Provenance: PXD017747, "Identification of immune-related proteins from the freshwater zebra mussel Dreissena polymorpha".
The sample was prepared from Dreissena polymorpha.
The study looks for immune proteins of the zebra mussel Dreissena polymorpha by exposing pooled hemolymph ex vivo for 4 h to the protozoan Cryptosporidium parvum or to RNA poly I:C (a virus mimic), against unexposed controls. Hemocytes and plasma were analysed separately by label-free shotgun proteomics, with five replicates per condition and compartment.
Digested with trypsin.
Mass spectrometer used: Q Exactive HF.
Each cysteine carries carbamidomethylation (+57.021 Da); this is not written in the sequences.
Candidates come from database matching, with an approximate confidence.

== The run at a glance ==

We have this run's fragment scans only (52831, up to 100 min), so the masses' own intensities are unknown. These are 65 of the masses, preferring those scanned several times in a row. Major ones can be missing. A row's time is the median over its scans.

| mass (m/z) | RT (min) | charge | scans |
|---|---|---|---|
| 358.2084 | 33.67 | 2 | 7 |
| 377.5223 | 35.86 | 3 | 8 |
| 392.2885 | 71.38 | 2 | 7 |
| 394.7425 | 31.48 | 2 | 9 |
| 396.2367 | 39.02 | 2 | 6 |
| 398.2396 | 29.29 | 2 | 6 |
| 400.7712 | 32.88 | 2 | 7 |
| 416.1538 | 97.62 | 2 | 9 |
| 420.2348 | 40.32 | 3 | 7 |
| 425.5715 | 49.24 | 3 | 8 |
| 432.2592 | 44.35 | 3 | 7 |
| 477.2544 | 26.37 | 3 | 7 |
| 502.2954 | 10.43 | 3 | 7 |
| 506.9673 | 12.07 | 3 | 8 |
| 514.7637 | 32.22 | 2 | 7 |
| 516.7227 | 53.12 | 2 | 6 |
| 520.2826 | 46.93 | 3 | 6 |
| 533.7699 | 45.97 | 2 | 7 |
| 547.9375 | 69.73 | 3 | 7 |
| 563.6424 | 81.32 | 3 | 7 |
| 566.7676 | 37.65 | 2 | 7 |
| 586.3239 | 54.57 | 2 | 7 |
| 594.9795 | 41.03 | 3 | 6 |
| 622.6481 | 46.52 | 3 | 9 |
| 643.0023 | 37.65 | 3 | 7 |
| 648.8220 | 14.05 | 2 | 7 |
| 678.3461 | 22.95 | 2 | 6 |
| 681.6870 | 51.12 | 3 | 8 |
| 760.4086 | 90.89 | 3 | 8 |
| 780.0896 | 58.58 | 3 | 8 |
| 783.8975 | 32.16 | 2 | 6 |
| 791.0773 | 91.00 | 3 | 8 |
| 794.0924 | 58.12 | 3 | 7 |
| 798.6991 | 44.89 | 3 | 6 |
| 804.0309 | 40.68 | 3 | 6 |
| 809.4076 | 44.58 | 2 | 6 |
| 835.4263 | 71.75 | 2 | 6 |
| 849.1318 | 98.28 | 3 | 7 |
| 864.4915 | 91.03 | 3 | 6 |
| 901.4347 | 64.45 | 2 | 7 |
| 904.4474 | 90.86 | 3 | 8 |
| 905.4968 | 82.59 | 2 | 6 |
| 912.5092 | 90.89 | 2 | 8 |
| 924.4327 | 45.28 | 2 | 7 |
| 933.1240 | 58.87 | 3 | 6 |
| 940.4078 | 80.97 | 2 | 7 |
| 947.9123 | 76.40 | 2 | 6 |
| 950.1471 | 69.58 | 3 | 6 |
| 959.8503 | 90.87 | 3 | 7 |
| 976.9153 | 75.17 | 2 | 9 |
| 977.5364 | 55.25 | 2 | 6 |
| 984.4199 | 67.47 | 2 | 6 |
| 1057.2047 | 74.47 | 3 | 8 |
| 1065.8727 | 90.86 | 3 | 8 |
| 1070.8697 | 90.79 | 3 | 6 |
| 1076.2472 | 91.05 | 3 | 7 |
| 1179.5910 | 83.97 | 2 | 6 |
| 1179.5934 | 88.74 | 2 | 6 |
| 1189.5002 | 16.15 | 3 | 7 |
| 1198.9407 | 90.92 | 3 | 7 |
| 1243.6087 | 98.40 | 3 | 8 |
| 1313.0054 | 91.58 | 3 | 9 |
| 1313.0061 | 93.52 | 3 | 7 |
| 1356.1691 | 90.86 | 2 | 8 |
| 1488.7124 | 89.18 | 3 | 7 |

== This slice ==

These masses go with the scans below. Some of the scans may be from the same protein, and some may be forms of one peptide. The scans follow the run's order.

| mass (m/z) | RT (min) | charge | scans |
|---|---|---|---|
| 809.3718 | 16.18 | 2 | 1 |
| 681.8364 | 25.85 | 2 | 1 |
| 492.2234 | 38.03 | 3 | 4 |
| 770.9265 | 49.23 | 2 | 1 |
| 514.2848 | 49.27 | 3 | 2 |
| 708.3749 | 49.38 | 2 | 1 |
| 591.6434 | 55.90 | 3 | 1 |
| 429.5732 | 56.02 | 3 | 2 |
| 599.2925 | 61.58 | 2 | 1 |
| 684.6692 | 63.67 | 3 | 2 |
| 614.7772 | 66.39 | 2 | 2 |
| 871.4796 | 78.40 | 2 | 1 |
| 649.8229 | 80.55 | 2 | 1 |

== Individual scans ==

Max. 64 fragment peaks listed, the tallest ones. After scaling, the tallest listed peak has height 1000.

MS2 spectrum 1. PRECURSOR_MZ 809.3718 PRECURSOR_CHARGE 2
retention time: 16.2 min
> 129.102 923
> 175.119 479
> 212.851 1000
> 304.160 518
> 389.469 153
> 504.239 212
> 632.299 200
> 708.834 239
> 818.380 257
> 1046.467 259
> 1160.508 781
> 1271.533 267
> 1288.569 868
Top hit: NSKQNNNWQAEER (very high)
Peak annotations: 175.12 = y1 | 304.16 = y2 | 504.24 = y4 | 632.30 = y5 | 708.83 = y11 2+ | 818.38 = y6 | 1046.47 = y8 | 1160.51 = y9 | 1271.53 = y10-NH3 | 1288.57 = y10

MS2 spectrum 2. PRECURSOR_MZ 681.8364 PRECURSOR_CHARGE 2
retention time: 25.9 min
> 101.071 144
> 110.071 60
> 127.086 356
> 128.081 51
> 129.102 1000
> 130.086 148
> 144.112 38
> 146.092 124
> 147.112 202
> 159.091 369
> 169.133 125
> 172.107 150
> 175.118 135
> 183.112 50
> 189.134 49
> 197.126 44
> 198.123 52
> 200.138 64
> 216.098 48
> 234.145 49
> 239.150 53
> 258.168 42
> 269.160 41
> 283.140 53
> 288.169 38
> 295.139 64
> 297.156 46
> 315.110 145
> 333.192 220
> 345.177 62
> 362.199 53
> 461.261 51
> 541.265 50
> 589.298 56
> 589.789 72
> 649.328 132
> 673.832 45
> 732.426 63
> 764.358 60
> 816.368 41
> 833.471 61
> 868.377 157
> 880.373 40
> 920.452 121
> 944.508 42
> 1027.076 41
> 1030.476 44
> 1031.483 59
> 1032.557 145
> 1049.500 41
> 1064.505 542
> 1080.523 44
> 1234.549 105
Top hit: KANEGVDTSQWK (very high)
Peak annotations: 101.07 = Q immonium | 129.10 = y1-H2O | 130.09 = y1-NH3 | 147.11 = y1 | 159.09 = W immonium | 183.11 = b2-NH3 | 200.14 = b2 | 297.16 = b3-NH3 | 333.19 = y2 | 649.33 = y5 | 764.36 = y6 | 920.45 = y8 | 1030.48 = b10 | 1031.48 = y9-H2O | 1049.50 = y9 | 1234.55 = y11

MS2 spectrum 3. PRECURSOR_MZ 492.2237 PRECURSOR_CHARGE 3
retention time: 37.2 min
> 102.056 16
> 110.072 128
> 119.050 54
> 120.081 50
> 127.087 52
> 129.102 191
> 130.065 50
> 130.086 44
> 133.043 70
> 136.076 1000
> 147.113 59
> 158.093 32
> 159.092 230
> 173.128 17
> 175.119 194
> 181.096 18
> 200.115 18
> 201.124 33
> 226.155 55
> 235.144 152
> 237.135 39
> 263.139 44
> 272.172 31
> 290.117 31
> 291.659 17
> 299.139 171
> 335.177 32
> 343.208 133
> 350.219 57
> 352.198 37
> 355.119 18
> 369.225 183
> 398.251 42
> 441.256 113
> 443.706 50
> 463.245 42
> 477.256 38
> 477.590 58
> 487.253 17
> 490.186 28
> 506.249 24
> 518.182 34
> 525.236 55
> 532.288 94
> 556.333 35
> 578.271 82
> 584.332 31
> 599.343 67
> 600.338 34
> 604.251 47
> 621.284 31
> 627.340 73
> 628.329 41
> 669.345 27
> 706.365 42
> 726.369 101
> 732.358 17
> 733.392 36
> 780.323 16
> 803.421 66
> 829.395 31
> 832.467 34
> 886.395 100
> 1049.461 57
Top hit: YYVYCGHYPPR (very high)
Peak annotations: 110.07 = H immonium | 133.04 = C(cam) immonium | 136.08 = Y immonium | 158.09 = y1-NH3 | 175.12 = y1 | 235.14 = internal-YV-CO | 263.14 = internal-YV | 272.17 = y2 | 299.14 = a2 | 335.18 = y5 2+ | 352.20 = y3-NH3 | 355.12 = internal-CGH | 369.23 = y3 | 443.71 = y7 2+ | 518.18 = internal-YCGH | 525.24 = y8 2+ | 532.29 = y4 | 669.35 = y5 | 726.37 = y6 | 886.40 = y7 | 1049.46 = y8

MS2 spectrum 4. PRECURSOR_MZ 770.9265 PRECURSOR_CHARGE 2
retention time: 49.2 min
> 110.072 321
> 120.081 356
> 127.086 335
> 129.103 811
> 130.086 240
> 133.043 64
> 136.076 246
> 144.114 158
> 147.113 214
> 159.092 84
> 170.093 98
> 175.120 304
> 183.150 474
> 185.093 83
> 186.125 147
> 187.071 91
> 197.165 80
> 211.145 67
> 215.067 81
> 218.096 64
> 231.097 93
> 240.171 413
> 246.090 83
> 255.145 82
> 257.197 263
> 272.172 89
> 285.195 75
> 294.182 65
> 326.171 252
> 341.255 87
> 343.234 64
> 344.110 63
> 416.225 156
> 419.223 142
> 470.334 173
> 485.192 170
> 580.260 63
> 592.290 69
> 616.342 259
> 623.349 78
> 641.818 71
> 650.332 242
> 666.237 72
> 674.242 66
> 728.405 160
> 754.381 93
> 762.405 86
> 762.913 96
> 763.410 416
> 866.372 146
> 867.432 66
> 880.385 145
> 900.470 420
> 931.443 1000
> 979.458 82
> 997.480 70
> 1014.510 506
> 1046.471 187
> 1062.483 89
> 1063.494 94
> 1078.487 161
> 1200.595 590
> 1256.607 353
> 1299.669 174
Top hit: KLVWNHFSLGSPR (very high)
Peak annotations: 110.07 = H immonium | 120.08 = F immonium | 159.09 = W immonium | 175.12 = y1 | 255.15 = y2-NH3 | 272.17 = y2 | 341.26 = b3 | 416.23 = y4 | 592.29 = y10-NH3 2+ | 616.34 = y6 | 641.82 = y11-NH3 2+ | 650.33 = y11 2+ | 762.41 = p-NH3 2+ | 762.91 = p-NH3 2+ 13C | 763.41 = y7 | 900.47 = y8 | 997.48 = y9-NH3 | 1014.51 = y9 | 1200.60 = y10 | 1299.67 = y11

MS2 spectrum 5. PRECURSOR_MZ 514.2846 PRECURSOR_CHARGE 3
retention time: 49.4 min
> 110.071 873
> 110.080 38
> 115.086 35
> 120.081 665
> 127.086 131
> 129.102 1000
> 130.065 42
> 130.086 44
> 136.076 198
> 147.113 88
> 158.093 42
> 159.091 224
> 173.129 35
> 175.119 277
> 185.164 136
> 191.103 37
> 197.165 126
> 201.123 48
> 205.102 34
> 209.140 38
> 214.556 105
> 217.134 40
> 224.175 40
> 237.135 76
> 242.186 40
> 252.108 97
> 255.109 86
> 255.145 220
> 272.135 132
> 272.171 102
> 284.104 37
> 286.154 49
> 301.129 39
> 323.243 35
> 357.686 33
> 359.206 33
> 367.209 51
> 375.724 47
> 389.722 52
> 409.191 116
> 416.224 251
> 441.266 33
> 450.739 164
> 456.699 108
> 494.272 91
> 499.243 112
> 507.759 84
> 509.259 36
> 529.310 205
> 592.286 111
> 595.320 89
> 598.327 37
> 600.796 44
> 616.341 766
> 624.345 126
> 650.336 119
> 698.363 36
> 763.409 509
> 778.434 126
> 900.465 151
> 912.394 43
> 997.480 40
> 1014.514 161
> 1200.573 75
Same neutral mass as scan 4, in a different charge state and at about the same time. The peaks in common include that scan's y2, y4, y6, y7, y8, y9, y10 and y11 2+.
Top hit: KLVWNHFSLGSPR (very high)
Peak annotations: 110.07 = H immonium | 120.08 = F immonium | 158.09 = y1-NH3 | 159.09 = W immonium | 173.13 = internal-SL-CO | 175.12 = y1 | 201.12 = internal-SL | 224.18 = b2-H2O | 242.19 = b2 | 252.11 = internal-NH | 255.15 = y2-NH3 | 272.17 = y2 | 286.15 = internal-VW | 301.13 = internal-WN | 323.24 = b3-H2O | 359.21 = y3 | 389.72 = b6 2+ | 416.22 = y4 | 450.74 = y8 2+ | 499.24 = y9-NH3 2+ | 507.76 = y9 2+ | 529.31 = y5 | 592.29 = y10-NH3 2+ | 598.33 = y6-H2O | 600.80 = y10 2+ | 616.34 = y6 | 624.35 = b5-NH3 | 650.34 = y11 2+ | 698.36 = y12-NH3 2+ | 763.41 = y7 | 778.43 = b6 | 900.47 = y8 | 997.48 = y9-NH3 | 1014.51 = y9 | 1200.57 = y10

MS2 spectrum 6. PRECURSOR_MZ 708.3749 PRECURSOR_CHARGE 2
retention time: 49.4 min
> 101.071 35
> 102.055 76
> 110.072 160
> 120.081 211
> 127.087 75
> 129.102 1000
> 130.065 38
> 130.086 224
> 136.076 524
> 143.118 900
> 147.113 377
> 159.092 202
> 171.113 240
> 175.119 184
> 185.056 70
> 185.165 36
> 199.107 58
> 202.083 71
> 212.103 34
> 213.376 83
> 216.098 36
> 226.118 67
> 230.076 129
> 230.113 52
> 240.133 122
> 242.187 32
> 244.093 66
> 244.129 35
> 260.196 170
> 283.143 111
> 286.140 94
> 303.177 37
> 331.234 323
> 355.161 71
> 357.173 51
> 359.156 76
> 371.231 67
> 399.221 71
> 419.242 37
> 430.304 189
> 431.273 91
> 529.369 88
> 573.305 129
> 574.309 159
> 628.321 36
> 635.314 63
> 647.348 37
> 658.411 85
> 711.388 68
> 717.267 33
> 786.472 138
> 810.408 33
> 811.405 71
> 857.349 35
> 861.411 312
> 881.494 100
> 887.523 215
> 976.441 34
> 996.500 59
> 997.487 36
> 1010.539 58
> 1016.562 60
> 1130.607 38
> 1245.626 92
Top hit: GIDNETQEVVAIK (very high)
Peak annotations: 101.07 = Q immonium | 102.06 = E immonium | 129.10 = y1-H2O | 130.09 = y1-NH3 | 143.12 = a2 | 147.11 = y1 | 171.11 = b2 | 242.19 = y2-H2O | 260.20 = y2 | 286.14 = b3 | 331.23 = y3 | 359.16 = internal-ETQ | 399.22 = internal-EVVA | 430.30 = y4 | 529.37 = y5 | 658.41 = y6 | 786.47 = y7 | 887.52 = y8 | 1016.56 = y9 | 1130.61 = y10 | 1245.63 = y11

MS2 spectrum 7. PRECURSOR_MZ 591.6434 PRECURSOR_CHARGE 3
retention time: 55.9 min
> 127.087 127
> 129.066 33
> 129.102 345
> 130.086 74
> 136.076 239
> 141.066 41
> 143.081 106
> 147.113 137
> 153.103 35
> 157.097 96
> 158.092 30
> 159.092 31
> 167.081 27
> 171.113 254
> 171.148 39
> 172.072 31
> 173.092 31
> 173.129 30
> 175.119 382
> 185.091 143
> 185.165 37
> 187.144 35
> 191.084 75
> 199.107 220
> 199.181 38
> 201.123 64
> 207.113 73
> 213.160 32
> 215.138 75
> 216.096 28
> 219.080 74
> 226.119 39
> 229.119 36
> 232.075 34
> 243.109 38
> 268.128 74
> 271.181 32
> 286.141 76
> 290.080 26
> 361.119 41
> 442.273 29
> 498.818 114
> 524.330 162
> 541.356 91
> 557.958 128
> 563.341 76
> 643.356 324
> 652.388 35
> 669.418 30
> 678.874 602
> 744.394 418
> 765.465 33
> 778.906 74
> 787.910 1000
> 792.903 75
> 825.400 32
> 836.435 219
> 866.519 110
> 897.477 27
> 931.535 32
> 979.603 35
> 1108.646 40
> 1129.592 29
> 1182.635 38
Top hit: TPSMACEITLQPLRR (very high)
Peak annotations: 157.10 = internal-PS-CO | 158.09 = y1-NH3 | 167.08 = internal-PS-H2O | 171.11 = a2 | 175.12 = y1 | 185.09 = internal-PS | 187.14 = internal-IT-CO | 191.08 = internal-SM-CO | 199.11 = b2 | 215.14 = internal-IT | 219.08 = internal-SM | 226.12 = internal-QP | 232.08 = internal-AC | 268.13 = b3-H2O | 271.18 = y4 2+ | 286.14 = b3 | 290.08 = internal-CE | 361.12 = internal-ACE | 442.27 = y7 2+ | 498.82 = y8 2+ | 524.33 = y4-NH3 | 541.36 = y4 | 557.96 = y14 3+ | 563.34 = y9 2+ | 643.36 = y10 2+ | 652.39 = y5-NH3 | 669.42 = y5 | 678.87 = y11 2+ | 744.39 = y12 2+ | 765.47 = y6-NH3 | 778.91 = y13-H2O 2+ | 787.91 = y13 2+ | 836.44 = y14 2+ | 866.52 = y7-NH3 | 979.60 = y8-NH3 | 1108.65 = y9-NH3

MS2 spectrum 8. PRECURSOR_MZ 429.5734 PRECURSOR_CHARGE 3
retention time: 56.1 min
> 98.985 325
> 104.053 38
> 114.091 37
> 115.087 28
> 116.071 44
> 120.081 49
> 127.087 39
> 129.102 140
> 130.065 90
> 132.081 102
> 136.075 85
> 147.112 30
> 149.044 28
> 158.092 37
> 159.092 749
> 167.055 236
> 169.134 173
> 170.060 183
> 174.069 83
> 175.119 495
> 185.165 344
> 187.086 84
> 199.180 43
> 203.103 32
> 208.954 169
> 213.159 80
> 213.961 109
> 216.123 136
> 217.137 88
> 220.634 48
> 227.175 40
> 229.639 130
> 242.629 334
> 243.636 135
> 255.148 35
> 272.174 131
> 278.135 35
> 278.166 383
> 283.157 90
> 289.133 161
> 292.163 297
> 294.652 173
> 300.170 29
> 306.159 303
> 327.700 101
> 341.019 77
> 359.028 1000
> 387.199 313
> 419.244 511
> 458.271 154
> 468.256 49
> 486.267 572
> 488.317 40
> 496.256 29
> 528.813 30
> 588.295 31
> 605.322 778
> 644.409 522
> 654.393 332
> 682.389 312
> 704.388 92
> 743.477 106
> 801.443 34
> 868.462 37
Top hit: TERVPVWLMR (very high)
Peak annotations: 104.05 = M immonium | 158.09 = y1-NH3 | 159.09 = W immonium | 175.12 = y1 | 203.10 = a2 | 243.64 = b4 2+ | 272.17 = internal-WL-CO | 283.16 = b5-H2O 2+ | 289.13 = y2-NH3 | 292.16 = b5 2+ | 294.65 = y4-NH3 2+ | 300.17 = internal-WL | 306.16 = y2 | 387.20 = b3 | 419.24 = y3 | 458.27 = a4 | 468.26 = b4-H2O | 486.27 = b4 | 528.81 = y8 2+ | 588.30 = y4-NH3 | 605.32 = y4 | 654.39 = a6 | 682.39 = b6 | 704.39 = y5 | 801.44 = y6 | 868.46 = b7

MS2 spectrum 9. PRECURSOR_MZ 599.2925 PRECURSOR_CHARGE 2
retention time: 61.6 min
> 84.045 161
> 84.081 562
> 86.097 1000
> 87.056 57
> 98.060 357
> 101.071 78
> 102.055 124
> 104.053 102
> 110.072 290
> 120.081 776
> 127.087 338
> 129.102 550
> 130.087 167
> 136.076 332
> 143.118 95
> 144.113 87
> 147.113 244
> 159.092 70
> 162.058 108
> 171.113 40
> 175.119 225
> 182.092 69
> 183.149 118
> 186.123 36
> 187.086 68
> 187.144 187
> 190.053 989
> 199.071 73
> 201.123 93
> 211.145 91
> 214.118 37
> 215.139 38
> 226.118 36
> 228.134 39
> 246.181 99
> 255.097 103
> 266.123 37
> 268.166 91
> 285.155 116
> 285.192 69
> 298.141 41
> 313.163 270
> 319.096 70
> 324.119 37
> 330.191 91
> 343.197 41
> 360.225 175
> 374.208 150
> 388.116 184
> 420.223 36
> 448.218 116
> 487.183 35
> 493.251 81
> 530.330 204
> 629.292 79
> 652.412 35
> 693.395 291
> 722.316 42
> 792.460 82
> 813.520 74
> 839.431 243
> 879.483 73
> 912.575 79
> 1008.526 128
Top hit: [+42.0106]-M[+15.9949]ESVYGINVK (very high)
Peak annotations: 84.05 = E-H2O immonium | 84.08 = K-NH3 immonium | 86.10 = L/I immonium | 87.06 = N immonium | 102.06 = E immonium | 104.05 = M immonium | 129.10 = y1-H2O | 130.09 = y1-NH3 | 136.08 = Y immonium | 147.11 = y1 | 162.06 = a1 | 190.05 = b1 | 246.18 = y2 | 255.10 = b2-CH4SO | 285.16 = internal-GIN | 319.10 = b2 | 343.20 = y3-NH3 | 360.23 = y3 | 388.12 = b3-H2O | 448.22 = internal-YGIN | 487.18 = b4-H2O | 530.33 = y5 | 693.40 = y6 | 792.46 = y7 | 879.48 = y8 | 1008.53 = y9

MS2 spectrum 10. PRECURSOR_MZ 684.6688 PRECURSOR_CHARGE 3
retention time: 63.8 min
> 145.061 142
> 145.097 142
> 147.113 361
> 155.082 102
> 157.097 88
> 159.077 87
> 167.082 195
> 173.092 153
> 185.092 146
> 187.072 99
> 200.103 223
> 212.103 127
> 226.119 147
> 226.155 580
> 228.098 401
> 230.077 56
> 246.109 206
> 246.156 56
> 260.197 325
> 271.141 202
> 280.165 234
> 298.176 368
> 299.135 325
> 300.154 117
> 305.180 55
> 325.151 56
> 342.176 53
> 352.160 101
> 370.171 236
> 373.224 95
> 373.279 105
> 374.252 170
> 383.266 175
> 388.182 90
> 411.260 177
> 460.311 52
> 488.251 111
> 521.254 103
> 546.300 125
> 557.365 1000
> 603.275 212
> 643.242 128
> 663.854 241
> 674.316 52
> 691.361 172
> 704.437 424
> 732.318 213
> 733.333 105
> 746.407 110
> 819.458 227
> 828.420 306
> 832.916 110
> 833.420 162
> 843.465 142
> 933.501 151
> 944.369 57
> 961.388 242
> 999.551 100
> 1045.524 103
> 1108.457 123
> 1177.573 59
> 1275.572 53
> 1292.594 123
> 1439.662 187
Top hit: SGTAAPKFDDENDFPSLIK (very high)
Peak annotations: 145.06 = b2 | 145.10 = internal-TA-CO | 147.11 = y1 | 155.08 = internal-TA-H2O | 157.10 = internal-PS-CO | 159.08 = internal-GT | 167.08 = internal-PS-H2O | 173.09 = internal-TA | 185.09 = internal-PS | 226.16 = internal-PK | 228.10 = b3-H2O | 230.08 = internal-ND | 246.11 = b3 | 260.20 = y2 | 280.17 = internal-PSL-H2O | 298.18 = internal-PSL | 299.14 = b4-H2O | 370.17 = b5-H2O | 373.22 = internal-PKF | 373.28 = y3 | 388.18 = b5 | 411.26 = internal-PSLI | 460.31 = y4 | 488.25 = internal-PKFD | 557.37 = y5 | 603.28 = internal-PKFDD | 704.44 = y6 | 732.32 = internal-PKFDDE | 819.46 = y7 | 832.92 = y14 2+ | 833.42 = y14 2+ 13C | 933.50 = y8 | 1045.52 = y9-NH3 | 1177.57 = y10 | 1275.57 = y11-NH3 | 1292.59 = y11 | 1439.66 = y12

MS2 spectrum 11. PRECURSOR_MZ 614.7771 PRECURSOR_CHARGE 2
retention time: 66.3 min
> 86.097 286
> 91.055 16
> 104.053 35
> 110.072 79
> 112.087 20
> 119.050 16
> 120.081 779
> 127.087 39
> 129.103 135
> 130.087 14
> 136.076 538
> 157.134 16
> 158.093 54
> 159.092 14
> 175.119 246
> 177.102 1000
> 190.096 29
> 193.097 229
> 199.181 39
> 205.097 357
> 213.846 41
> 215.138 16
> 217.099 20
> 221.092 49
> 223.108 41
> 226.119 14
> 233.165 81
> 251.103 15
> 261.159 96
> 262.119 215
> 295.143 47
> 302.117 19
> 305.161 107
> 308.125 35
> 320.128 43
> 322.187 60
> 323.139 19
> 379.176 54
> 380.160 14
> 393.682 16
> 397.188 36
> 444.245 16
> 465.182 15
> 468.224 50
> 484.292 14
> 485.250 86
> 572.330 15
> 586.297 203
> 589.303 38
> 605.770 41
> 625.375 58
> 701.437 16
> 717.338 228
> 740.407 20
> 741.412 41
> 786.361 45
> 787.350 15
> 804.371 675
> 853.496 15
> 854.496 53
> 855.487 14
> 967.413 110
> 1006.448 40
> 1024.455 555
Top hit: GFGYSMTYFR (very high)
Peak annotations: 104.05 = M immonium | 112.09 = R-NH3 immonium | 120.08 = F immonium | 136.08 = Y immonium | 158.09 = y1-NH3 | 175.12 = y1 | 177.10 = a2 | 193.10 = internal-GY-CO | 205.10 = b2 | 221.09 = internal-GY | 223.11 = internal-YS-CO | 251.10 = internal-YS | 262.12 = b3 | 302.12 = internal-SMT-H2O | 305.16 = y2-NH3 | 308.13 = internal-GYS | 320.13 = internal-SMT | 322.19 = y2 | 393.68 = y6-H2O 2+ | 468.22 = y3-NH3 | 485.25 = y3 | 586.30 = y4 | 605.77 = p-H2O 2+ | 717.34 = y5 | 786.36 = y6-H2O | 787.35 = y6-NH3 | 804.37 = y6 | 1006.45 = y8-H2O | 1024.46 = y8

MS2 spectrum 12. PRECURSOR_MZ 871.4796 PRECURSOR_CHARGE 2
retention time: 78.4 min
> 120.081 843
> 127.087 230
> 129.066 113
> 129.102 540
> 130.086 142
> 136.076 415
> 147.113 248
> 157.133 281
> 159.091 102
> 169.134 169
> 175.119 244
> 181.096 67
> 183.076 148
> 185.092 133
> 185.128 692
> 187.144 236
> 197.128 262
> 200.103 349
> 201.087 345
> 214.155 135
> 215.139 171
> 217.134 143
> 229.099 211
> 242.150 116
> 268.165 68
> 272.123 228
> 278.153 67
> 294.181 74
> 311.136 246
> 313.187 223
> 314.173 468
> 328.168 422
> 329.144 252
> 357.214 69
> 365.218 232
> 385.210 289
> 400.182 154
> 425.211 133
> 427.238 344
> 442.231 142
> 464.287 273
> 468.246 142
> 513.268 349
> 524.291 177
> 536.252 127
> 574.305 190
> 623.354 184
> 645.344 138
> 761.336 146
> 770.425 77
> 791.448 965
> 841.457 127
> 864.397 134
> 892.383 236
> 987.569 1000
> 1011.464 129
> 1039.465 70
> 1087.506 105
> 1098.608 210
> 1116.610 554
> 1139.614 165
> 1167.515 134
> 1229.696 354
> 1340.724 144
Top hit: LAEAQIEPVPMVVFAK (very high)
Peak annotations: 120.08 = F immonium | 129.10 = y1-H2O | 130.09 = y1-NH3 | 147.11 = y1 | 157.13 = a2 | 169.13 = internal-PV-CO | 183.08 = internal-AE-H2O | 185.13 = b2 | 197.13 = internal-PV | 200.10 = internal-AQ | 201.09 = internal-AE | 214.16 = internal-QI-CO | 229.10 = internal-PM | 242.15 = internal-QI | 272.12 = internal-AEA | 294.18 = internal-PVP | 311.14 = internal-EAQ-H2O | 313.19 = internal-AQI | 314.17 = b3 | 328.17 = internal-VPM | 329.14 = internal-EAQ | 357.21 = a4 | 365.22 = y3 | 385.21 = b4 | 400.18 = internal-AEAQ | 427.24 = internal-VPMV | 442.23 = internal-EAQI | 464.29 = y4 | 468.25 = internal-QIEP | 513.27 = b5 | 524.29 = internal-PVPMV | 574.31 = internal-PMVVF | 623.35 = internal-PVPMVV | 645.34 = internal-PMVVFA | 791.45 = y7 | 987.57 = y9 | 1098.61 = y10-H2O | 1116.61 = y10 | 1229.70 = y11 | 1340.72 = y12-NH3

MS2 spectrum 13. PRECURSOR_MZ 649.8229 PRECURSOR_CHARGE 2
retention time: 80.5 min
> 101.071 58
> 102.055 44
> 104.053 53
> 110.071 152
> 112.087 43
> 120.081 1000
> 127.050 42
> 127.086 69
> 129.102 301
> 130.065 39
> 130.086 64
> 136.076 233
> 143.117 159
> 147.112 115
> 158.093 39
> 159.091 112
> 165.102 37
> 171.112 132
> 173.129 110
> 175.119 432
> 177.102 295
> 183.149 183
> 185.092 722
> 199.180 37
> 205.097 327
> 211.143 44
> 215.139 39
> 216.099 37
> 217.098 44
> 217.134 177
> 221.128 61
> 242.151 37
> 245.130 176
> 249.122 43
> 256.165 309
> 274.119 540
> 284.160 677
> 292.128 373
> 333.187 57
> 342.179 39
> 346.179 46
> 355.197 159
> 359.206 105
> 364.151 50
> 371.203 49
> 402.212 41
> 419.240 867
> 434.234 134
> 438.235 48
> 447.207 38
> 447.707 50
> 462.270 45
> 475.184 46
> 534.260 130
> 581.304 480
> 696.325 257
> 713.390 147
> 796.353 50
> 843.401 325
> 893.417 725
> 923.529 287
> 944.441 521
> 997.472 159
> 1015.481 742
Top hit: [+42.0106]-AAVATFDFTSAR (very high)
Peak annotations: 112.09 = R-NH3 immonium | 120.08 = F immonium | 143.12 = internal-AV-CO | 158.09 = y1-NH3 | 171.11 = internal-AV | 175.12 = y1 | 185.09 = b2 | 221.13 = internal-TF-CO | 242.15 = internal-AVA | 249.12 = internal-TF | 256.17 = a3 | 284.16 = b3 | 333.19 = y3 | 355.20 = b4 | 364.15 = internal-TFD | 434.23 = y4 | 438.24 = b5-H2O | 581.30 = y5 | 696.33 = y6 | 843.40 = y7 | 944.44 = y8 | 997.47 = y9-H2O | 1015.48 = y9

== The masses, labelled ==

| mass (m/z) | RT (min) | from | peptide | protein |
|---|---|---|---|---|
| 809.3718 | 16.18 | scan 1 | NSKQNNNWQAEER | Galectin (A0A9D4K1I6) |
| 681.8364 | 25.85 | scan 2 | KANEGVDTSQWK | Hyaluronan/mRNA-binding protein domain-containing protein (A0A9D4R0C1) |
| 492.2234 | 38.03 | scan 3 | YYVYCGHYPPR | Fibrinogen C-terminal domain-containing protein (A0A9D4H9W5) |
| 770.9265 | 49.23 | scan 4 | KLVWNHFSLGSPR | Fibrinogen C-terminal domain-containing protein (A0A9D4H9W5) |
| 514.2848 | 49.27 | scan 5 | KLVWNHFSLGSPR | Fibrinogen C-terminal domain-containing protein (A0A9D4H9W5) |
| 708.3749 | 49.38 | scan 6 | GIDNETQEVVAIK | non-specific serine/threonine protein kinase (A0A9D4FYK3) |
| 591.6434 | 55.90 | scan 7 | TPSMACEITLQPLRR | Uroporphyrinogen decarboxylase (A0A9D4BB84) |
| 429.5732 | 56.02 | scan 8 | TERVPVWLMR | Uroporphyrinogen decarboxylase (A0A9D4BB84) |
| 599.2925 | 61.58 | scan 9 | [+42.0106]-M[+15.9949]ESVYGINVK | Hyaluronan/mRNA-binding protein domain-containing protein (A0A9D4R0C1) |
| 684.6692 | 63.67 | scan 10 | SGTAAPKFDDENDFPSLIK | Hyaluronan/mRNA-binding protein domain-containing protein (A0A9D4R0C1) |
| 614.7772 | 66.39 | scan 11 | GFGYSMTYFR | Fibrinogen C-terminal domain-containing protein (A0A9D4H9W5) |
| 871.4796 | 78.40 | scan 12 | LAEAQIEPVPMVVFAK | Uroporphyrinogen decarboxylase (A0A9D4BB84) |
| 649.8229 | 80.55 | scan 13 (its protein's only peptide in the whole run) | [+42.0106]-AAVATFDFTSAR | Death domain-containing protein (A0A9D3Y7S0) (rests on one peptide) |

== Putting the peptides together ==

- Scans 2, 9 and 10: 3 peptides of Hyaluronan/mRNA-binding protein domain-containing protein (DPMN_092745, A0A9D4R0C1). These scans cover residues 1-10, 279-290 and 363-381 of its 384 residues.
- Scans 3, 4, 5 and 11: 3 peptides of Fibrinogen C-terminal domain-containing protein (DPMN_129873, A0A9D4H9W5). These scans cover residues 11-23, 82-92 and 106-115 of its 121 residues.
- Scans 7, 8 and 12: 3 peptides of Uroporphyrinogen decarboxylase (DPMN_083574, A0A9D4BB84). These scans cover residues 60-69, 95-109 and 282-297 of its 402 residues.